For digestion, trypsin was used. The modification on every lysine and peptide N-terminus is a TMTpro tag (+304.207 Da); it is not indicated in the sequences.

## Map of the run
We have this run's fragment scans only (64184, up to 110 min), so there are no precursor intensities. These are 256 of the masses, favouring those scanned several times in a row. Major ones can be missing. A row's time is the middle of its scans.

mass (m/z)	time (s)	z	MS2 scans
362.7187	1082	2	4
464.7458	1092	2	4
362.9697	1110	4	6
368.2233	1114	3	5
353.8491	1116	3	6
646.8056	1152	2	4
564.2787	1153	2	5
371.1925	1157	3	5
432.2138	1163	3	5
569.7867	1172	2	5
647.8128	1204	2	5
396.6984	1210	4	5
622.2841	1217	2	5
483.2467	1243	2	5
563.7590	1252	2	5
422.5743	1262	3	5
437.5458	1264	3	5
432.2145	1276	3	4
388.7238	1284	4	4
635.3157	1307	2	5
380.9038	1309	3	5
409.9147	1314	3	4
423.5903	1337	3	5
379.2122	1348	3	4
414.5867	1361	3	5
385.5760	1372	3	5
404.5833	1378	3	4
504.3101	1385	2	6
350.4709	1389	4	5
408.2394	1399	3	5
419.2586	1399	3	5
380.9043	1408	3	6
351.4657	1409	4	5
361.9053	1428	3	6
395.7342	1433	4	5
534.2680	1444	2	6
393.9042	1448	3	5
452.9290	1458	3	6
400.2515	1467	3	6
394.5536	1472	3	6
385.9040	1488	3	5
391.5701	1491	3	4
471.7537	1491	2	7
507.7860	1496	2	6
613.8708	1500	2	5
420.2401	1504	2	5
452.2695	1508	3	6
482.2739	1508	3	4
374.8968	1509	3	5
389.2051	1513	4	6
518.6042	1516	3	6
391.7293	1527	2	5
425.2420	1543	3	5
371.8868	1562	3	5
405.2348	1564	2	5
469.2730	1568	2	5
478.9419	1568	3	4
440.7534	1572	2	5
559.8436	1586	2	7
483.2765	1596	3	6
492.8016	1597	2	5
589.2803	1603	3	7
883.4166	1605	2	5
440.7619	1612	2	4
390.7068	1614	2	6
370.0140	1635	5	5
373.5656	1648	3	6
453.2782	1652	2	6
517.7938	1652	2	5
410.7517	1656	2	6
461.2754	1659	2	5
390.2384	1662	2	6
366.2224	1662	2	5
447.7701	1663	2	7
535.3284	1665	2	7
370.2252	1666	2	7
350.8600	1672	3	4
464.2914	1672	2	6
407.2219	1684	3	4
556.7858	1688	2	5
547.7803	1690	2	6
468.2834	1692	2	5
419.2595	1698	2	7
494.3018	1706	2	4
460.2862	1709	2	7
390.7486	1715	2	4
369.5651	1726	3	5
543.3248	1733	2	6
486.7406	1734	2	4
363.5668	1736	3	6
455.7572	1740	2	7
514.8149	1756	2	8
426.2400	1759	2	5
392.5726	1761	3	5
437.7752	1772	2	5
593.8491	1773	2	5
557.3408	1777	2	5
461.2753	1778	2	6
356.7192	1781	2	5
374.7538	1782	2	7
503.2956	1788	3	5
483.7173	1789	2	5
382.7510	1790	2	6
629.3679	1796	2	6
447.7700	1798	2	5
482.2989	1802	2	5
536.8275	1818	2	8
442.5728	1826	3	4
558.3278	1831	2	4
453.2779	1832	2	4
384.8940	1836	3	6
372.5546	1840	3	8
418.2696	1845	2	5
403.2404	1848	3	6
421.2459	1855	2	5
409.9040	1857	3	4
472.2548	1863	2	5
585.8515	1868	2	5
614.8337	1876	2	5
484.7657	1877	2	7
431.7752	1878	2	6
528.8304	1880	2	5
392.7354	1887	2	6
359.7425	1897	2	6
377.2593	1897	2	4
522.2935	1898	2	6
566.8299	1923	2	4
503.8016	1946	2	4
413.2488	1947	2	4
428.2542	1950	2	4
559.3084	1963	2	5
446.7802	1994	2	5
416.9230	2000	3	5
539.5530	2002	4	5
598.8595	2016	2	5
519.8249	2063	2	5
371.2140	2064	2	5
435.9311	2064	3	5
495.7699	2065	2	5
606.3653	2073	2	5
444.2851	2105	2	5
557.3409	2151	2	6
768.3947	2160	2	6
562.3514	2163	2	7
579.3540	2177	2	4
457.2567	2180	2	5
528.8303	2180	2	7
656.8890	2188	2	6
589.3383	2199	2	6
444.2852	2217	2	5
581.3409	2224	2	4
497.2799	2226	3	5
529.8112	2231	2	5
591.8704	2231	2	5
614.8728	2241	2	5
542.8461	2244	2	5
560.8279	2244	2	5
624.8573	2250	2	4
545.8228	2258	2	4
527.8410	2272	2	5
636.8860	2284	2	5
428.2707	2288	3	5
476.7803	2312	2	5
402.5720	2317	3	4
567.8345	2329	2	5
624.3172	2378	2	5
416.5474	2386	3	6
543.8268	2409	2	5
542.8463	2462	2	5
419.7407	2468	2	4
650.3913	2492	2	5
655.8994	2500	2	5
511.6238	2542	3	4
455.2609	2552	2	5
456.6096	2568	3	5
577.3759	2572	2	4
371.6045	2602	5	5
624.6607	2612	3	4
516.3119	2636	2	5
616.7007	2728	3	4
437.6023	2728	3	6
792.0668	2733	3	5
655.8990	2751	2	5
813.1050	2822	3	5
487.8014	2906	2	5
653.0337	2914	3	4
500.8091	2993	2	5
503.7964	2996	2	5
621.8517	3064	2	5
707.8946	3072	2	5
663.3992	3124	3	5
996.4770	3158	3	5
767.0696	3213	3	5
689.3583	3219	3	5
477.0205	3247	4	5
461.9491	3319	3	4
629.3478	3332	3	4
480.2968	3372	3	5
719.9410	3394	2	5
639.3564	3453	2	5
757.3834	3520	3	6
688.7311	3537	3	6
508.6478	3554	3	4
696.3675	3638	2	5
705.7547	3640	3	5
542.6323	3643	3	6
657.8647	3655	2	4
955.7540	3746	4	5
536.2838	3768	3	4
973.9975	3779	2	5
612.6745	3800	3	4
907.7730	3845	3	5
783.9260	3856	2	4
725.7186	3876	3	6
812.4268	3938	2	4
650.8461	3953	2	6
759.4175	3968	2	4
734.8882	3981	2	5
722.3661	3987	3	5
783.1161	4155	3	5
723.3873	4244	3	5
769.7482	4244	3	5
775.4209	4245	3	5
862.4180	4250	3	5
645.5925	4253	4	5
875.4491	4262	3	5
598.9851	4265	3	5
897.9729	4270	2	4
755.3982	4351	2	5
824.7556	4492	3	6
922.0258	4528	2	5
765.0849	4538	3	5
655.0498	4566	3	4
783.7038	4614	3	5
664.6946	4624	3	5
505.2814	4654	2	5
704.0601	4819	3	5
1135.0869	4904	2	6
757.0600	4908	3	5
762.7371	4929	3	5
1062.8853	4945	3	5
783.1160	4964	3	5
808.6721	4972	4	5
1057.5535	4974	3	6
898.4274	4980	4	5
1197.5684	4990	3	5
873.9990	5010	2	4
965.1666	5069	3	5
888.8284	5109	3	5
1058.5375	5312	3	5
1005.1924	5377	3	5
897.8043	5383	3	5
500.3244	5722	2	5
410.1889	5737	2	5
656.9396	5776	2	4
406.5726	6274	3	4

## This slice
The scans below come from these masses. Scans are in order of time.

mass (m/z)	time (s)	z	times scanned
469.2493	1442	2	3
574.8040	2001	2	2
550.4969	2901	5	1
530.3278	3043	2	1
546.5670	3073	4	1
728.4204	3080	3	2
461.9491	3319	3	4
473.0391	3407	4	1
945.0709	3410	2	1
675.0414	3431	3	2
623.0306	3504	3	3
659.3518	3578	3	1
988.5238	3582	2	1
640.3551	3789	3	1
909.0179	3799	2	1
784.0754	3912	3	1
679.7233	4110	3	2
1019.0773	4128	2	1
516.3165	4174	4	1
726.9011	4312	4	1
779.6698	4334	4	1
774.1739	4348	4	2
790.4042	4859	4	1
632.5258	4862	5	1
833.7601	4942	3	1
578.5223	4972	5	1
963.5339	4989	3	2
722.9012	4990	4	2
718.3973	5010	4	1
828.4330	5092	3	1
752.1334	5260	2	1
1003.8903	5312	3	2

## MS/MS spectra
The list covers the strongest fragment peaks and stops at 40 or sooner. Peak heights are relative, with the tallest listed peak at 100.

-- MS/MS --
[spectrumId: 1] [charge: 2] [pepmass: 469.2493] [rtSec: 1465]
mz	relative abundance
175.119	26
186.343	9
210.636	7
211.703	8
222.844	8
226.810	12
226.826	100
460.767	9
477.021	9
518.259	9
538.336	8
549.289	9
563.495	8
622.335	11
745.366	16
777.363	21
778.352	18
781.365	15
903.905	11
Putative IDs: no confident match

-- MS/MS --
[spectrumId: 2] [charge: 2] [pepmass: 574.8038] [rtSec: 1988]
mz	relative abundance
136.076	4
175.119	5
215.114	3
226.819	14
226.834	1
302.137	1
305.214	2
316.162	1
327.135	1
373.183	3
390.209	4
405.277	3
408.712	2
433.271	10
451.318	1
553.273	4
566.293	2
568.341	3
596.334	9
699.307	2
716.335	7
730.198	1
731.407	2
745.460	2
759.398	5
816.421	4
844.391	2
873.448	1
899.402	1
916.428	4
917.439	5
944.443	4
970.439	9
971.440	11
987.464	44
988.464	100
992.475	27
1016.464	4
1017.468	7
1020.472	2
Putative IDs:
* QYYGTGR | 99%
Assignments: {"175.119": "y_1", "390.209": "y_4", "553.273": "y_5", "716.335": "y_6", "433.271": "b_1", "596.334": "b_2", "759.398": "b_3", "816.421": "b_4", "215.114": "y_2-NH3", "316.162": "y_3-NH3", "373.183": "y_4-NH3", "699.307": "y_6-NH3", "405.277": "a_1", "568.341": "a_2", "731.407": "a_3", "566.293": "parent-NH3²⁺", "136.076": "imm. Y", "305.214": "tag ion"}

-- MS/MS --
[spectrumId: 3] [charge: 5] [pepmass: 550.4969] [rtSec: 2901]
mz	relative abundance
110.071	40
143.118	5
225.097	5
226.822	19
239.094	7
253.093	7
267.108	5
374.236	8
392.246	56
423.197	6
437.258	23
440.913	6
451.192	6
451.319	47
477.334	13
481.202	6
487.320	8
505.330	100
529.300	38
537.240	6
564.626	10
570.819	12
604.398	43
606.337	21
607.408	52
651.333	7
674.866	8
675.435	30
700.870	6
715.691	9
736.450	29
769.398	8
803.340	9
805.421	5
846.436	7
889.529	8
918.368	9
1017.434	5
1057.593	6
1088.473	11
Putative IDs:
* SLVAVDHNAHVEDPSHEGVK | 99%
Assignments: {"451.319": "y_1", "607.408": "y_3", "736.450": "y_4", "437.258": "y_5²⁺", "1057.593": "y_7", "529.300": "y_7²⁺", "651.333": "y_9²⁺", "700.870": "y_10²⁺", "769.398": "y_11²⁺", "715.691": "y_17³⁺", "392.246": "b_1", "505.330": "b_2", "604.398": "b_3", "675.435": "b_4", "889.529": "b_6", "570.819": "b_8²⁺", "606.337": "b_9²⁺", "674.866": "b_10²⁺", "846.436": "b_13²⁺", "564.626": "b_13³⁺", "487.320": "b_2-H2O", "477.334": "a_2", "225.097": "SH internal", "253.093": "DH internal", "267.108": "HE internal", "423.197": "AVDH internal", "451.192": "PSHE internal", "481.202": "HVED internal", "110.071": "imm. H"}

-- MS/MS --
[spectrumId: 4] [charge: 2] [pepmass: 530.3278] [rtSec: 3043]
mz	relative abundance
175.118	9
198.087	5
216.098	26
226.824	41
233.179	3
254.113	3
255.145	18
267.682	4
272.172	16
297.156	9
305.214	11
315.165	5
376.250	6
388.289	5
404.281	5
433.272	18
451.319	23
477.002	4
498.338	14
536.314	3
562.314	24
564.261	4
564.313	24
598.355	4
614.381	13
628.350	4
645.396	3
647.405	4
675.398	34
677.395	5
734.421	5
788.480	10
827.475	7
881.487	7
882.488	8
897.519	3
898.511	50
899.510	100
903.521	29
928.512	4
Putative IDs:
* AGEIIPR | 85%
Assignments: {"175.118": "y_1", "272.172": "y_2", "498.338": "y_4", "376.250": "b_1", "433.272": "b_2", "562.314": "b_3", "675.398": "b_4", "788.480": "b_5", "255.145": "y_2-NH3", "647.405": "a_4", "305.214": "tag ion"}

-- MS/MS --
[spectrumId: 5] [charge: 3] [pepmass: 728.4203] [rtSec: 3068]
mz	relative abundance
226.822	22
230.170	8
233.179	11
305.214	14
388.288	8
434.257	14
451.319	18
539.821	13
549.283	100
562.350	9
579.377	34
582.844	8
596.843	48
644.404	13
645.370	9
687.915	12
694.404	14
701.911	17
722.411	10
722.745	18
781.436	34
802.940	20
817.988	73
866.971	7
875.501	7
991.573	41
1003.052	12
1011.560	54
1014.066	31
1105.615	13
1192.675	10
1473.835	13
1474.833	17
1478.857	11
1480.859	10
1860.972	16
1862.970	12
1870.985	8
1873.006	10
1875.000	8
Putative IDs:
* EDPKNPLSDQK | 99%
Assignments: {"451.319": "y_1", "579.377": "y_2", "694.404": "y_3", "781.436": "y_4", "991.573": "y_6", "1105.615": "y_7", "817.988": "y_9²⁺", "875.501": "y_10²⁺", "434.257": "b_1", "549.283": "b_2", "539.821": "b_4²⁺", "1192.675": "b_5", "596.843": "b_5²⁺", "645.370": "b_6²⁺", "701.911": "b_7²⁺", "802.940": "b_9²⁺", "866.971": "b_10²⁺", "562.350": "y_2-NH3", "722.411": "parent-H2O³⁺", "722.745": "parent-NH3³⁺", "644.404": "PKN internal", "305.214": "tag ion"}

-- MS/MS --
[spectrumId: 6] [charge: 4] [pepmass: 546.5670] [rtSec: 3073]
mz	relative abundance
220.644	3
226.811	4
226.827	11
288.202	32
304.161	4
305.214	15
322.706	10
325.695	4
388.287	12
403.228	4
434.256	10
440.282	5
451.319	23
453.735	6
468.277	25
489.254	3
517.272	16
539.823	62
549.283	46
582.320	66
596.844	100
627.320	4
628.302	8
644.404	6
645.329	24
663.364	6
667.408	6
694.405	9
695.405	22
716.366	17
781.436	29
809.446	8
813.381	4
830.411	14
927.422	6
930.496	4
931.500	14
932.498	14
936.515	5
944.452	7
The same neutral mass as scan 5, in a different charge state and at about the same time. Recurring here: that scan's b_1, b_2, b_4²⁺, b_5²⁺, y_1, y_3 and y_4.
Putative IDs:
* EDPKNPLSDQK | 99%
Assignments: {"451.319": "y_1", "694.405": "y_3", "781.436": "y_4", "434.256": "b_1", "549.283": "b_2", "539.823": "b_4²⁺", "596.844": "b_5²⁺", "644.404": "PKN internal", "305.214": "tag ion"}
Probable second peptide in the scan: YNLNNAQNDLR (3+, m/z 546.95): y_2 288.202, y_3 403.228, y_4 517.272, b_2 582.320, y_5 645.329, b_3 695.405, y_6 716.366, b_4 809.446, y_7 830.411, y_8 944.452

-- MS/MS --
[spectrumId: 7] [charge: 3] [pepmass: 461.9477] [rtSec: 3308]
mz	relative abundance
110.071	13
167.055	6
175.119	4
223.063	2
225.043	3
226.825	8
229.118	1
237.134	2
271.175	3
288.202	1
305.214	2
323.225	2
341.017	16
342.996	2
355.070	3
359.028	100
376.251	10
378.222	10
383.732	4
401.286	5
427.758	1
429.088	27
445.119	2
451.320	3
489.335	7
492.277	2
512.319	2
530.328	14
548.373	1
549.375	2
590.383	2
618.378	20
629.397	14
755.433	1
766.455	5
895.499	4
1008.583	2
Putative IDs:
* AIEHVEIIR | 99%
Assignments: {"175.119": "y_1", "288.202": "y_2", "401.286": "y_3", "530.328": "y_4", "629.397": "y_5", "766.455": "y_6", "383.732": "y_6²⁺", "895.499": "y_7", "1008.583": "y_8", "376.251": "b_1", "489.335": "b_2", "618.378": "b_3", "755.433": "b_4", "378.222": "b_4²⁺", "427.758": "b_5²⁺", "492.277": "b_6²⁺", "271.175": "y_2-NH3", "512.319": "y_4-H2O", "590.383": "a_3", "229.118": "VE internal", "237.134": "HV internal", "110.071": "imm. H", "305.214": "tag ion"}

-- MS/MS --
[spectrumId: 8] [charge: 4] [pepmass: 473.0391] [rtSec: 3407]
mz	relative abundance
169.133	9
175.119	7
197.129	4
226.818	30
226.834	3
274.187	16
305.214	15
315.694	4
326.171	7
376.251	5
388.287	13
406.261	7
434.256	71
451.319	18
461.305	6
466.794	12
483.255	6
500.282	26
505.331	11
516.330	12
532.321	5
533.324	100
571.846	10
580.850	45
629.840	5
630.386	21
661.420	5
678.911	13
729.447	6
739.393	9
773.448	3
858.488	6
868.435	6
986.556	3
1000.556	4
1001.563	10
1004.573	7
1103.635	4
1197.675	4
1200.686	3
Putative IDs:
* EVPVEVKPEVR | 99%
Assignments: {"175.119": "y_1", "274.187": "y_2", "500.282": "y_4", "466.794": "y_5²⁺", "516.330": "y_6²⁺", "580.850": "y_7²⁺", "315.694": "y_8⁴⁺", "678.911": "y_9²⁺", "434.256": "b_1", "533.324": "b_2", "729.447": "b_4", "858.488": "b_5", "483.255": "y_4-NH3", "571.846": "y_7-H2O²⁺", "406.261": "a_1", "505.331": "a_2", "630.386": "parent³⁺", "169.133": "VP-CO internal", "197.129": "VP internal", "326.171": "PVE internal", "661.420": "EVK internal", "305.214": "tag ion"}

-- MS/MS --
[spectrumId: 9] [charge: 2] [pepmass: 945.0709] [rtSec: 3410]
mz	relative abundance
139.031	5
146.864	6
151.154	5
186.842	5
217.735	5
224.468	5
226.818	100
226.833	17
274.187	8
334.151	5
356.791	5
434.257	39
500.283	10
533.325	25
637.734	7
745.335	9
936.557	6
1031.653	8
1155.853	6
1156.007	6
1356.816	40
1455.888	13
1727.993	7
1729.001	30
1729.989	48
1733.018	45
The same neutral mass as scan 8, at another charge and at about the same time. Shared peaks include that scan's b_1, b_2, y_2 and y_4.
Putative IDs:
* EVPVEVKPEVR | 99%
Assignments: {"274.187": "y_2", "500.283": "y_4", "1031.653": "y_6", "1356.816": "y_9", "1455.888": "y_10", "434.257": "b_1", "533.325": "b_2", "936.557": "parent-NH3²⁺"}

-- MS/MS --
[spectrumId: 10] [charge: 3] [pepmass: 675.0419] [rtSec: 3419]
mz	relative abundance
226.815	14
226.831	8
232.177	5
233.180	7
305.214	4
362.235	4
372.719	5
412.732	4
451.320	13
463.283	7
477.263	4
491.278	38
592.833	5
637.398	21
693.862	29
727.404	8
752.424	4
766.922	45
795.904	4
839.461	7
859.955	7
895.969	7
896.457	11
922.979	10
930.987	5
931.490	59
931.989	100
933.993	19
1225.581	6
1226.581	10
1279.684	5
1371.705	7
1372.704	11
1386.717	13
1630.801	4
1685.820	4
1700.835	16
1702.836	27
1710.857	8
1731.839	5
Putative IDs:
* GEPRPLTESDWK | 99%
Assignments: {"451.320": "y_1", "637.398": "y_2", "752.424": "y_3", "839.461": "y_4", "1279.684": "y_8", "766.922": "y_10²⁺", "362.235": "b_1", "491.278": "b_2", "372.719": "b_4²⁺", "592.833": "b_8²⁺", "1386.717": "b_10", "693.862": "b_10²⁺", "727.404": "b_4-NH3", "412.732": "b_5-NH3²⁺", "463.283": "a_2", "305.214": "tag ion"}

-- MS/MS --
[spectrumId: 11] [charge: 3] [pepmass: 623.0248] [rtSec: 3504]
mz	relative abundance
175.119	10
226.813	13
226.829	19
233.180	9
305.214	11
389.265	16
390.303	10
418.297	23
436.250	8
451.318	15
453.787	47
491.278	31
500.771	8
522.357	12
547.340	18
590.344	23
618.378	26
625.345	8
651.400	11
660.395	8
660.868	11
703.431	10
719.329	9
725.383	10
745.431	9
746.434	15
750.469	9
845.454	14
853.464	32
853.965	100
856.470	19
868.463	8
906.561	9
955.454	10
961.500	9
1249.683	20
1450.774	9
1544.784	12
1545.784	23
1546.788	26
Putative IDs:
* IEAPMDEGLKR | 99%
Assignments: {"175.119": "y_1", "389.265": "y_4²⁺", "906.561": "y_5", "453.787": "y_5²⁺", "1249.683": "y_8", "625.345": "y_8²⁺", "660.868": "y_9²⁺", "725.383": "y_10²⁺", "418.297": "b_1", "547.340": "b_2", "618.378": "b_3", "961.500": "b_6", "390.303": "a_1", "305.214": "tag ion"}

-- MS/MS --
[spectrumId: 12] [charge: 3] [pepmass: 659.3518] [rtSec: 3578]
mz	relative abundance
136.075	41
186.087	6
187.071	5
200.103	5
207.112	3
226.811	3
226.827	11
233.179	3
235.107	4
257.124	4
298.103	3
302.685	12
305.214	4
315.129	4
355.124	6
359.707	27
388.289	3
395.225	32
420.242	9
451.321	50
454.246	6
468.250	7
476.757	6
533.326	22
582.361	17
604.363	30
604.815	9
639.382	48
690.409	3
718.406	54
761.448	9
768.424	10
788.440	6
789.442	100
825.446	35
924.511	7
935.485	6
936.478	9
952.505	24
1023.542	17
Putative IDs:
* DLANAYAQGEGMK | 99%
Assignments: {"451.321": "y_1", "582.361": "y_2", "639.382": "y_3", "768.424": "y_4", "825.446": "y_5", "420.242": "b_1", "533.326": "b_2", "604.363": "b_3", "718.406": "b_4", "789.442": "b_5", "952.505": "b_6", "1023.542": "b_7", "936.478": "y_6-NH3", "468.250": "y_6-H2O²⁺", "935.485": "b_6-NH3", "690.409": "a_4", "761.448": "a_5", "924.511": "a_6", "186.087": "AN internal", "187.071": "GE internal", "200.103": "AQ internal", "207.112": "AY-CO internal", "235.107": "AY internal", "257.124": "ANA internal", "315.129": "QGE internal", "136.075": "imm. Y", "305.214": "tag ion"}

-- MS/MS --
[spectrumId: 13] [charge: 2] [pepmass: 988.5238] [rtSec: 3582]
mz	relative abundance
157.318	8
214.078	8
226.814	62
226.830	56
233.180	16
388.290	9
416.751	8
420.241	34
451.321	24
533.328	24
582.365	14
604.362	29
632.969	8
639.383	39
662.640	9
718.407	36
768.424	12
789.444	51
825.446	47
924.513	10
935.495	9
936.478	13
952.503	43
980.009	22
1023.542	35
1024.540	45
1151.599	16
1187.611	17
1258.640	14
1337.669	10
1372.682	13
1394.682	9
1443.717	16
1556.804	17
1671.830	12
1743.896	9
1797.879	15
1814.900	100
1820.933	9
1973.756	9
Same neutral mass as scan 12, at another charge and at about the same time. Shared peaks include scan 12's b_5, b_6, b_7, y_1, y_2, y_3, y_4 and y_5.
Putative IDs:
* DLANAYAQGEGMK | 99%
Assignments: {"451.321": "y_1", "582.365": "y_2", "639.383": "y_3", "768.424": "y_4", "825.446": "y_5", "1024.540": "y_7", "1187.611": "y_8", "1258.640": "y_9", "1372.682": "y_10", "1443.717": "y_11", "1556.804": "y_12", "420.241": "b_1", "533.328": "b_2", "604.362": "b_3", "718.407": "b_4", "789.444": "b_5", "952.503": "b_6", "1023.542": "b_7", "1151.599": "b_8", "1337.669": "b_10", "1394.682": "b_11", "936.478": "y_6-NH3", "924.513": "a_6", "980.009": "parent-NH3²⁺"}

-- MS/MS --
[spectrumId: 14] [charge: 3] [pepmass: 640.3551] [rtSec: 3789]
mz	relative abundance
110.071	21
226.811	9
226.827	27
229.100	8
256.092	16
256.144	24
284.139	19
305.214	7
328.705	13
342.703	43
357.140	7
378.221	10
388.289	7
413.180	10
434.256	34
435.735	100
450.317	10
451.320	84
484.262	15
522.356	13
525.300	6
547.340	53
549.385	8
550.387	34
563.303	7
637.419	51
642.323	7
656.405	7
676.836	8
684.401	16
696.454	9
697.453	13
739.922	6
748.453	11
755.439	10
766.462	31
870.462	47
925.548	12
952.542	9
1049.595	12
Putative IDs:
* Q(deam)LHADPWESVK | 99%
Assignments: {"451.320": "y_1", "550.387": "y_2", "637.419": "y_3", "766.462": "y_4", "952.542": "y_5", "1049.595": "y_6", "525.300": "y_6²⁺", "434.256": "b_1", "547.340": "b_2", "684.401": "b_3", "342.703": "b_3²⁺", "755.439": "b_4", "378.221": "b_4²⁺", "870.462": "b_5", "435.735": "b_5²⁺", "484.262": "b_6²⁺", "748.453": "y_4-H2O", "656.405": "a_3", "256.144": "PW-CO internal", "284.139": "PW internal", "413.180": "PWE internal", "110.071": "imm. H", "305.214": "tag ion"}

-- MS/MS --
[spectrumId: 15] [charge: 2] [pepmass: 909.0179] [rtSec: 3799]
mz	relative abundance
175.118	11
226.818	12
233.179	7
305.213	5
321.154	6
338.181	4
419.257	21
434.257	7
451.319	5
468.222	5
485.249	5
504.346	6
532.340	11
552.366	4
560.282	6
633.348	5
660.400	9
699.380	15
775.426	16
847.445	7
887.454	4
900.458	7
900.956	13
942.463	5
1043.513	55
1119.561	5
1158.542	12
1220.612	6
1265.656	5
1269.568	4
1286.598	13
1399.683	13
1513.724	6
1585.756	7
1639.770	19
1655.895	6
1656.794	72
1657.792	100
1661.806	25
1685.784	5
Putative IDs:
* EAGAVDATFVTK | 90%
Assignments: {"451.319": "y_1", "552.366": "y_2", "434.257": "b_1", "633.348": "b_4", "847.445": "b_6", "1265.656": "b_10", "305.213": "tag ion"}
Probable second peptide in the scan: NIQDTNETLFYR (2+, m/z 909.47): y_1 175.118, y_2 338.181, y_3 485.249, b_2 532.340, b_3 660.400, y_5 699.380, b_4 775.426, y_7 942.463, y_8 1043.513, b_7 1119.561, y_9 1158.542, b_8 1220.612, y_10 1286.598, y_11 1399.683

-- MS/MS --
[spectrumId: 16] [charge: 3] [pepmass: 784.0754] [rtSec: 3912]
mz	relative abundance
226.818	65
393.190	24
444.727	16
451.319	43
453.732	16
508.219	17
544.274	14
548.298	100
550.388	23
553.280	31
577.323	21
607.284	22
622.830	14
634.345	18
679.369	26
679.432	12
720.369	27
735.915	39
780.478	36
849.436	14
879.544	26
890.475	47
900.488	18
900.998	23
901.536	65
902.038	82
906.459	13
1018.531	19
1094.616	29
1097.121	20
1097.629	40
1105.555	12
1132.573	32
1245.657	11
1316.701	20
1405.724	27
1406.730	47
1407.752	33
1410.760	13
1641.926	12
Putative IDs:
* GGGTGTNGQALNQGIIVDMSR | 99%
Assignments: {"393.190": "y_3", "508.219": "y_4", "607.284": "y_5", "720.369": "y_6", "890.475": "y_8", "1018.531": "y_9", "1132.573": "y_10", "1245.657": "y_11", "1316.701": "y_12", "577.323": "b_4", "634.345": "b_5", "849.436": "b_7", "906.459": "b_8", "1105.555": "b_10"}

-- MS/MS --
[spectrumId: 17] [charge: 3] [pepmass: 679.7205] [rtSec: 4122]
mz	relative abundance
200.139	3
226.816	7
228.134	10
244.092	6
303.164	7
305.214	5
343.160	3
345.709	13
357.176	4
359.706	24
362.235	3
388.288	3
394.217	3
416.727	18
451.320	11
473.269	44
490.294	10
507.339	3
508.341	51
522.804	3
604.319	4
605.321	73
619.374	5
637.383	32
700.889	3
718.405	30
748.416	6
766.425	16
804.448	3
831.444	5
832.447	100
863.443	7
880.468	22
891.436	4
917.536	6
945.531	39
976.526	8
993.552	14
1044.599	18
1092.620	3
Putative IDs:
* GQDINLVLNEEGK | 99%
Assignments: {"451.320": "y_1", "508.341": "y_2", "637.383": "y_3", "766.425": "y_4", "880.468": "y_5", "993.552": "y_6", "1092.620": "y_7", "362.235": "b_1", "490.294": "b_2", "605.321": "b_3", "718.405": "b_4", "832.447": "b_5", "945.531": "b_6", "1044.599": "b_7", "619.374": "y_3-H2O", "748.416": "y_4-H2O", "863.443": "y_5-NH3", "976.526": "y_6-NH3", "473.269": "b_2-NH3", "804.448": "a_5", "917.536": "a_6", "200.139": "IN-CO internal", "228.134": "IN internal", "244.092": "QD internal", "343.160": "DIN internal", "357.176": "QDI internal", "305.214": "tag ion"}

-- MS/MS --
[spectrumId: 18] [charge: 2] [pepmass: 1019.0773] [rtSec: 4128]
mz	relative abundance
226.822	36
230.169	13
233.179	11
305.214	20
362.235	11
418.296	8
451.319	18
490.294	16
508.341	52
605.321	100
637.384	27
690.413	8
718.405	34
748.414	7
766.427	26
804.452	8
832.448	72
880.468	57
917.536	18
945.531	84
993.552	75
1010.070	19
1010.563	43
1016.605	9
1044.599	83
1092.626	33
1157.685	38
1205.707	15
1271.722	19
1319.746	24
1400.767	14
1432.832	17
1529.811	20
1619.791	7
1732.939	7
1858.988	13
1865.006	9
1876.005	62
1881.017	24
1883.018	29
The same neutral mass as scan 17, in a different charge state and at about the same time. The peaks in common include scan 17's b_7, y_1, y_2, y_3, y_4, y_5, y_6 and y_7.
Putative IDs:
* GQDINLVLNEEGK | 99%
Assignments: {"451.319": "y_1", "508.341": "y_2", "637.384": "y_3", "766.427": "y_4", "880.468": "y_5", "993.552": "y_6", "1092.626": "y_7", "1205.707": "y_8", "1319.746": "y_9", "1432.832": "y_10", "362.235": "b_1", "490.294": "b_2", "605.321": "b_3", "718.405": "b_4", "832.448": "b_5", "945.531": "b_6", "1044.599": "b_7", "1157.685": "b_8", "1271.722": "b_9", "1400.767": "b_10", "1529.811": "b_11", "748.414": "y_4-H2O", "690.413": "a_4", "804.452": "a_5", "917.536": "a_6", "1016.605": "a_7", "1010.070": "parent-H2O²⁺", "1010.563": "parent-NH3²⁺", "305.214": "tag ion"}

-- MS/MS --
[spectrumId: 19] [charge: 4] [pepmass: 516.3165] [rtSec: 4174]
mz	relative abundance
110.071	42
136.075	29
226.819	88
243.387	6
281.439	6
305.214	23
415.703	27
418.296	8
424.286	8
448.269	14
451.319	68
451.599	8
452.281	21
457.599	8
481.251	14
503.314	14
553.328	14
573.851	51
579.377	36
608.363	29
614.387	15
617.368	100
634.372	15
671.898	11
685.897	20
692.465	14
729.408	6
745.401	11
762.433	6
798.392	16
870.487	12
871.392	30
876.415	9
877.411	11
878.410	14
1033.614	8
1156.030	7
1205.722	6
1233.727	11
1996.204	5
Putative IDs:
* RLGLSMALSHLQK | 98%
Assignments: {"451.319": "y_1", "579.377": "y_2", "692.465": "y_3", "1033.614": "b_7", "573.851": "b_8²⁺", "1233.727": "b_9", "617.368": "b_9²⁺", "685.897": "b_10²⁺", "457.599": "b_10³⁺", "614.387": "b_3-NH3", "608.363": "b_9-H2O²⁺", "110.071": "imm. H", "305.214": "tag ion"}

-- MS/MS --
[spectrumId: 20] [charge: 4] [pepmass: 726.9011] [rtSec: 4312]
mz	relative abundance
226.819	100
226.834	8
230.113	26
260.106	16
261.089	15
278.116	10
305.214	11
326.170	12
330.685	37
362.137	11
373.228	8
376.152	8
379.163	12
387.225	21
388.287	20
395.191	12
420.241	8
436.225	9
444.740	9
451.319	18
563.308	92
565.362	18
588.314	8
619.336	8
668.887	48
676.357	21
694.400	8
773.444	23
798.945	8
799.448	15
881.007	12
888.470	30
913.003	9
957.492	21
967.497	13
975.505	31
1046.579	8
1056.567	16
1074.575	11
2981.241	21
Putative IDs:
* DQAGIDKIM(ox)IDLDGTENK | 99%
Assignments: {"451.319": "y_1", "565.362": "y_2", "694.400": "y_3", "967.497": "y_6", "420.241": "b_1", "619.336": "b_3", "676.357": "b_4", "668.887": "b_7²⁺", "798.945": "b_9²⁺", "913.003": "b_11²⁺", "376.152": "M(ox)ID internal", "305.214": "tag ion"}

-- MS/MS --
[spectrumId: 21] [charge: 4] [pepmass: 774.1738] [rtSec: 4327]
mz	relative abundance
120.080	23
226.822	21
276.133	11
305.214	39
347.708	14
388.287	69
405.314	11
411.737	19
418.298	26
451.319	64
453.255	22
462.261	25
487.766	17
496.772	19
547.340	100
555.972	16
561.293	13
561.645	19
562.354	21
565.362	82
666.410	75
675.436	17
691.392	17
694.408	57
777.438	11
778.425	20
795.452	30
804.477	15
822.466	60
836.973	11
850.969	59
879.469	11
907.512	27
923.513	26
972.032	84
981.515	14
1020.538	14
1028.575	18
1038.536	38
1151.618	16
Putative IDs:
* LEFQTSEEKLEIGGEETNK | 99%
Assignments: {"451.319": "y_1", "565.362": "y_2", "666.410": "y_3", "795.452": "y_4", "981.515": "y_6", "1038.536": "y_7", "1151.618": "y_8", "418.298": "b_1", "547.340": "b_2", "694.408": "b_3", "822.466": "b_4", "923.513": "b_5", "850.969": "b_9²⁺", "907.512": "b_10²⁺", "972.032": "b_11²⁺", "1028.575": "b_12²⁺", "777.438": "y_4-H2O", "778.425": "y_4-NH3", "276.133": "FQ internal", "562.354": "EK internal", "675.436": "EKL internal", "691.392": "EEK internal", "804.477": "EEKL internal", "120.080": "imm. F", "305.214": "tag ion"}

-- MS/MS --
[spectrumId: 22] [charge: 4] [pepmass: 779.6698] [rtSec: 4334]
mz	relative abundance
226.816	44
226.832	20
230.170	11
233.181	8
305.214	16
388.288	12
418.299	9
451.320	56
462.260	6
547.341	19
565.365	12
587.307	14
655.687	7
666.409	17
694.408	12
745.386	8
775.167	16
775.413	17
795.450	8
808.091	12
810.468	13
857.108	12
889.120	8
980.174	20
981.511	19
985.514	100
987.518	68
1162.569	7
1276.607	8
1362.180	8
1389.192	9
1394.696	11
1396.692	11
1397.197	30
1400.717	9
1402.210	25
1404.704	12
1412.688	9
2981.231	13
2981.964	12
Putative IDs:
* LEFQTSEEKLEIGGEETNK with a sodium ion in place of a proton (+21.982 Da); the site is not settled | 40%
Assignments: {"451.320": "y_1", "565.365": "y_2", "666.409": "y_3", "795.450": "y_4", "981.511": "y_6", "808.091": "y_16³⁺", "857.108": "y_17³⁺", "418.299": "b_1", "547.341": "b_2", "694.408": "b_3", "775.167": "parent-H2O⁴⁺", "775.413": "parent-NH3⁴⁺", "305.214": "tag ion"}

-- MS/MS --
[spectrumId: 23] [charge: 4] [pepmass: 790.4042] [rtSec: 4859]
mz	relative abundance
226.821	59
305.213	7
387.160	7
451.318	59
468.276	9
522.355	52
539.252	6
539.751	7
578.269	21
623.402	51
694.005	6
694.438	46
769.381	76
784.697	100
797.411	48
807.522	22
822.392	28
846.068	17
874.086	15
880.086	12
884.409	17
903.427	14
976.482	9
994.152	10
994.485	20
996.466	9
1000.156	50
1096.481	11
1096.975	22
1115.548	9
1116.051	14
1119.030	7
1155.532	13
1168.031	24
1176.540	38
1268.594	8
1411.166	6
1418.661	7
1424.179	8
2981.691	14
Putative IDs:
* YWDDRDTPRPESWVEDIATAK | 99%
Assignments: {"451.318": "y_1", "522.355": "y_2", "623.402": "y_3", "694.438": "y_4", "807.522": "y_5", "797.411": "y_18³⁺", "468.276": "b_1", "769.381": "b_3", "884.409": "b_4", "1155.532": "b_6", "578.269": "b_6²⁺", "1119.030": "b_15²⁺", "1176.540": "b_16²⁺", "784.697": "b_16³⁺", "822.392": "b_17³⁺", "1268.594": "b_18²⁺", "846.068": "b_18³⁺", "903.427": "b_20³⁺", "996.466": "b_13-NH3²⁺", "1168.031": "b_16-NH3²⁺", "387.160": "DDR internal", "305.213": "tag ion"}

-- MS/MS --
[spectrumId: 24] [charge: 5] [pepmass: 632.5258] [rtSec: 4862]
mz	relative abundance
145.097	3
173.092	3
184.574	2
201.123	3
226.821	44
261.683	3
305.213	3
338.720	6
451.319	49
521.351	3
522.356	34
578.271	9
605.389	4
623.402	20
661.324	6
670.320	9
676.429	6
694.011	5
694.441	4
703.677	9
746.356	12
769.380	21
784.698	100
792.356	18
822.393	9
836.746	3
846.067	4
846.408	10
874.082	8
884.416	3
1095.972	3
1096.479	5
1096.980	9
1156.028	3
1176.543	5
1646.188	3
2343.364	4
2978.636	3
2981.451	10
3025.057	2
The same neutral mass as scan 23, at another charge and at about the same time. Recurring here: scan 23's b_16²⁺, b_16³⁺, b_17³⁺, b_18³⁺, y_1, y_2, y_3 and y_4.
Putative IDs:
* YWDDRDTPRPESWVEDIATAK | 99%
Assignments: {"451.319": "y_1", "522.356": "y_2", "261.683": "y_2²⁺", "623.402": "y_3", "694.441": "y_4", "769.380": "b_3", "884.416": "b_4", "578.271": "b_6²⁺", "670.320": "b_13³⁺", "746.356": "b_15³⁺", "1176.543": "b_16²⁺", "784.698": "b_16³⁺", "822.393": "b_17³⁺", "846.067": "b_18³⁺", "605.389": "y_3-H2O", "676.429": "y_4-H2O", "338.720": "y_4-H2O²⁺", "145.097": "AT-CO internal", "173.092": "AT internal", "305.213": "tag ion", "846.408": "b_18³⁺ isotope"}

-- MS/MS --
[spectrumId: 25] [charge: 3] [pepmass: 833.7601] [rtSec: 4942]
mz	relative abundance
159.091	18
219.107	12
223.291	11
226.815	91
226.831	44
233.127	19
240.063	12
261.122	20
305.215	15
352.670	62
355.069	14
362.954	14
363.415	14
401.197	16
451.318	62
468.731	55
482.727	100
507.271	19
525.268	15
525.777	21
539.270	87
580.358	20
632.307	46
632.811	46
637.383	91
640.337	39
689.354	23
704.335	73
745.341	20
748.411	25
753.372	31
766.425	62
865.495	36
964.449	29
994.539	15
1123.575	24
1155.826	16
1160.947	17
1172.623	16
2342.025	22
Putative IDs:
* M(ox)HDPYLWLEEVEGEK | 95%
Assignments: {"451.318": "y_1", "580.358": "y_2", "637.383": "y_3", "766.425": "y_4", "865.495": "y_5", "994.539": "y_6", "1123.575": "y_7", "704.335": "b_3", "352.670": "b_3²⁺", "401.197": "b_4²⁺", "964.449": "b_5", "482.727": "b_5²⁺", "539.270": "b_6²⁺", "632.307": "b_7²⁺", "753.372": "b_9²⁺", "748.411": "y_4-H2O", "640.337": "b_3-CH4SO", "233.127": "PY-CO internal", "261.122": "PY internal", "159.091": "imm. W", "305.215": "tag ion", "632.811": "b_7²⁺ isotope"}

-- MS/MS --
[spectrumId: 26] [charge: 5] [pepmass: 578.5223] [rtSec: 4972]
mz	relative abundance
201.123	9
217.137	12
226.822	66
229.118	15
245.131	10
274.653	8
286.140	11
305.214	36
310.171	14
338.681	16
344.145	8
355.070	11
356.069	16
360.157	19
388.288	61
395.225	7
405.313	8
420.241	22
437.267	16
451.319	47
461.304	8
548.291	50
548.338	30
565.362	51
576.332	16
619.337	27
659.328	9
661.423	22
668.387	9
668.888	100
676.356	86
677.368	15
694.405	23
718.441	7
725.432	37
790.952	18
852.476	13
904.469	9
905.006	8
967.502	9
Against scan 20, the neutral mass is about 16.00 Da lighter. Recurring here: scan 20's b_1, b_3, b_4, b_7²⁺, y_1, y_2, y_3 and y_6. Moved by the same mass, divided by the ion's charge: that scan's b_9²⁺ to 790.952, b_11²⁺ to 905.006.
Putative IDs:
* DQAGIDKIMIDLDGTENK | 99%
Assignments: {"451.319": "y_1", "565.362": "y_2", "694.405": "y_3", "852.476": "y_5", "967.502": "y_6", "420.241": "b_1", "619.337": "b_3", "676.356": "b_4", "904.469": "b_6", "668.888": "b_7²⁺", "725.432": "b_8²⁺", "790.952": "b_9²⁺", "905.006": "b_11²⁺", "548.338": "y_2-NH3", "659.328": "b_4-NH3", "201.123": "ID-CO internal", "217.137": "IM-CO internal", "229.118": "ID internal", "245.131": "IM internal", "286.140": "GID internal", "344.145": "DLD internal", "360.157": "MID internal", "661.423": "IDK internal", "718.441": "GIDK internal", "305.214": "tag ion"}

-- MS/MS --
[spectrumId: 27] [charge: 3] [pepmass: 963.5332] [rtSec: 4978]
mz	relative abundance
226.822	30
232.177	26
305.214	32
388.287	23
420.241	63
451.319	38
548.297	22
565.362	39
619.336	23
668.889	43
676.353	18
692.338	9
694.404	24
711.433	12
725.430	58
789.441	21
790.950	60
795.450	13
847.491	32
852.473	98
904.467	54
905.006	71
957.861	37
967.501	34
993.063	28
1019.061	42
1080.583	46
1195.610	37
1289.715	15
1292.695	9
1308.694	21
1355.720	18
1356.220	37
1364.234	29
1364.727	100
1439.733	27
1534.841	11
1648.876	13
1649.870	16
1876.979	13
The same neutral mass as scan 26, in a different charge state and at about the same time. The peaks in common include scan 26's b_8²⁺, b_9²⁺, b_11²⁺, y_1, y_2, y_3, y_5 and y_6.
Putative IDs:
* DQAGIDKIMIDLDGTENK | 99%
Assignments: {"451.319": "y_1", "565.362": "y_2", "694.404": "y_3", "795.450": "y_4", "852.473": "y_5", "967.501": "y_6", "1080.583": "y_7", "1195.610": "y_8", "1308.694": "y_9", "1439.733": "y_10", "993.063": "y_12²⁺", "420.241": "b_1", "548.297": "b_2", "619.336": "b_3", "676.353": "b_4", "789.441": "b_5", "904.467": "b_6", "668.889": "b_7²⁺", "725.430": "b_8²⁺", "790.950": "b_9²⁺", "847.491": "b_10²⁺", "905.006": "b_11²⁺", "1019.061": "b_13²⁺", "957.861": "parent-NH3³⁺", "305.214": "tag ion"}

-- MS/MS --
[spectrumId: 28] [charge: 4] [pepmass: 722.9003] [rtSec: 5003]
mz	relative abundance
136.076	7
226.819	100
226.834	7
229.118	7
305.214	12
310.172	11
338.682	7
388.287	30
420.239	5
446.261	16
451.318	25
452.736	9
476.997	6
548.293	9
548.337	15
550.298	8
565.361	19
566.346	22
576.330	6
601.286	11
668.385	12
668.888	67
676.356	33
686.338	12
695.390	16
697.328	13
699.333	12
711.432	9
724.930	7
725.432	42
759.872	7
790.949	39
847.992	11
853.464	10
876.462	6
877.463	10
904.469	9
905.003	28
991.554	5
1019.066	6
The same neutral mass as scan 26, in a different charge state. The peaks in common include scan 26's b_4, b_6, b_7²⁺, b_8²⁺, b_9²⁺, b_11²⁺, y_1 and y_2.
Putative IDs:
* DQAGIDKIMIDLDGTENK | 99%
Assignments: {"451.318": "y_1", "565.361": "y_2", "420.239": "b_1", "548.293": "b_2", "676.356": "b_4", "904.469": "b_6", "668.888": "b_7²⁺", "725.432": "b_8²⁺", "790.949": "b_9²⁺", "905.003": "b_11²⁺", "1019.066": "b_13²⁺", "548.337": "y_2-NH3", "229.118": "ID internal", "305.214": "tag ion"}

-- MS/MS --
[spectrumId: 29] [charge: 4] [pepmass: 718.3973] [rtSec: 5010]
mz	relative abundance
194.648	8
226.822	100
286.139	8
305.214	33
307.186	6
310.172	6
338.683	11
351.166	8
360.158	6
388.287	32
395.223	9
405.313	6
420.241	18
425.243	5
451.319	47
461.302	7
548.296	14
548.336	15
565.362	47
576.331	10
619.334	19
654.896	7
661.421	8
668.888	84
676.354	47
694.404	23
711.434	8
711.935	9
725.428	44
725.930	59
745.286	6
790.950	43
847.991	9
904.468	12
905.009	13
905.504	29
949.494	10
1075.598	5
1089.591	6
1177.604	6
Putative IDs:
* DQAGIDKIMIDLDGT(-h2o)ENK | 45%
* DQAGIDKIMIDLD(-h2o)GTENK | 40%
Too few site-determining ions to place the modification firmly.
Assignments, taking the likeliest candidate: {"451.319": "y_1", "565.362": "y_2", "694.404": "y_3", "949.494": "y_6", "1177.604": "y_8", "420.241": "b_1", "548.296": "b_2", "619.334": "b_3", "676.354": "b_4", "904.468": "b_6", "668.888": "b_7²⁺", "725.428": "b_8²⁺", "790.950": "b_9²⁺", "905.009": "b_11²⁺", "548.336": "y_2-NH3", "1089.591": "y_14-NH3²⁺", "286.139": "GID internal", "360.158": "MID internal", "661.421": "IDK internal", "305.214": "tag ion", "725.930": "b_8²⁺ isotope"}

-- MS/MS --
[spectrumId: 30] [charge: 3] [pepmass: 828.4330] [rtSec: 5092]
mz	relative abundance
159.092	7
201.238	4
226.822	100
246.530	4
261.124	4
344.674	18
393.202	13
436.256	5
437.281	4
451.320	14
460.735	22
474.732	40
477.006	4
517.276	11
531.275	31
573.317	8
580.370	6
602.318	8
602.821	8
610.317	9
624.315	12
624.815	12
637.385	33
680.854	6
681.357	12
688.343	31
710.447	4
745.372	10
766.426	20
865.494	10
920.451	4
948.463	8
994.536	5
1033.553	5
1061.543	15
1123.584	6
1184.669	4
Against scan 25, the neutral mass is about 15.98 Da lighter. The peaks in common include that scan's y_1, y_2, y_3, y_4, y_5, y_6 and y_7. Moved by the same mass, divided by the ion's charge: scan 25's b_3 to 688.343, b_3²⁺ to 344.674, b_4²⁺ to 393.202, b_5 to 948.463, b_5²⁺ to 474.732.
Putative IDs:
* MHDPYLWLEEVEGEK | 99%
Assignments: {"451.320": "y_1", "580.370": "y_2", "637.385": "y_3", "766.426": "y_4", "865.494": "y_5", "994.536": "y_6", "1123.584": "y_7", "436.256": "b_1", "573.317": "b_2", "688.343": "b_3", "344.674": "b_3²⁺", "393.202": "b_4²⁺", "948.463": "b_5", "474.732": "b_5²⁺", "1061.543": "b_6", "531.275": "b_6²⁺", "624.315": "b_7²⁺", "680.854": "b_8²⁺", "745.372": "b_9²⁺", "610.317": "y_8-NH3²⁺", "1033.553": "a_6", "261.124": "PY internal", "159.092": "imm. W", "624.815": "b_7²⁺ isotope"}

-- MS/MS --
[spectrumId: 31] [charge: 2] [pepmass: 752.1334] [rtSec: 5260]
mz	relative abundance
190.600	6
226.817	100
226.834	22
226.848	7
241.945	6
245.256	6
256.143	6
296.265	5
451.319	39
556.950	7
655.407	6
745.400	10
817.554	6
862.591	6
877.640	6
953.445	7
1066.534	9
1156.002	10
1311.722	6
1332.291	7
Putative IDs: unassigned

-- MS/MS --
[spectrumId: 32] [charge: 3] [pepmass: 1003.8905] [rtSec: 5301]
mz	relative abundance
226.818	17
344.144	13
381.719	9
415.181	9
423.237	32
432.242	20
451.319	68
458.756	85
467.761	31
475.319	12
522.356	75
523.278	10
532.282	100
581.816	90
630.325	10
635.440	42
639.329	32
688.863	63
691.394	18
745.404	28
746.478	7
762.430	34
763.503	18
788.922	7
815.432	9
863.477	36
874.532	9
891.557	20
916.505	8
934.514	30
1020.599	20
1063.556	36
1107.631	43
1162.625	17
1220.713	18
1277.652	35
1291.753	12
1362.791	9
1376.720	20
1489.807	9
Putative IDs:
* AVSEATAEVDVISAAALSEQQLAK | 99%
Assignments: {"451.319": "y_1", "522.356": "y_2", "635.440": "y_3", "763.503": "y_4", "891.557": "y_5", "1020.599": "y_6", "1107.631": "y_7", "1220.713": "y_8", "1291.753": "y_9", "1362.791": "y_10", "475.319": "b_2", "691.394": "b_4", "762.430": "b_5", "863.477": "b_6", "934.514": "b_7", "1063.556": "b_8", "1162.625": "b_9", "1277.652": "b_10", "1376.720": "b_11", "1489.807": "b_12", "746.478": "y_4-NH3", "874.532": "y_5-NH3", "916.505": "b_7-H2O", "344.144": "EVD internal", "415.181": "AEVD internal"}

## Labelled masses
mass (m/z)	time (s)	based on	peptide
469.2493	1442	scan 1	unknown
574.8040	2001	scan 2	QYYGTGR
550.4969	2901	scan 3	SLVAVDHNAHVEDPSHEGVK
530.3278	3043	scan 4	AGEIIPR
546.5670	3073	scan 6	EDPKNPLSDQK
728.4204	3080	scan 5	EDPKNPLSDQK
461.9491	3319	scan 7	AIEHVEIIR
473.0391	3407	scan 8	EVPVEVKPEVR
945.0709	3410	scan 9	EVPVEVKPEVR
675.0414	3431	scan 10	GEPRPLTESDWK
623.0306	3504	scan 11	IEAPMDEGLKR
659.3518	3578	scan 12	DLANAYAQGEGMK
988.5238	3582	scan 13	DLANAYAQGEGMK
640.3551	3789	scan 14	Q(deam)LHADPWESVK
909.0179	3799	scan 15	EAGAVDATFVTK
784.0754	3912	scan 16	GGGTGTNGQALNQGIIVDMSR
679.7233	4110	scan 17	GQDINLVLNEEGK
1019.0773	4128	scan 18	GQDINLVLNEEGK
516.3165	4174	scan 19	RLGLSMALSHLQK
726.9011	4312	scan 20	DQAGIDKIM(ox)IDLDGTENK
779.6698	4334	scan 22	LEFQTSEEKLEIGGEETNK, carrying a sodium ion in place of a proton (+21.982 Da) at an undetermined site (only a guess)
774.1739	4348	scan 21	LEFQTSEEKLEIGGEETNK
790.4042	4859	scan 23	YWDDRDTPRPESWVEDIATAK
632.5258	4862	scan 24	YWDDRDTPRPESWVEDIATAK
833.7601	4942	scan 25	M(ox)HDPYLWLEEVEGEK
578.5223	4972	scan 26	DQAGIDKIMIDLDGTENK
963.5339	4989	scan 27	DQAGIDKIMIDLDGTENK
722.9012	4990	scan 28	DQAGIDKIMIDLDGTENK
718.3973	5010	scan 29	DQAGIDKIMIDLDGT(-h2o)ENK (site uncertain)
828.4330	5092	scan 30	MHDPYLWLEEVEGEK
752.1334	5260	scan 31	unknown
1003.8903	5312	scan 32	AVSEATAEVDVISAAALSEQQLAK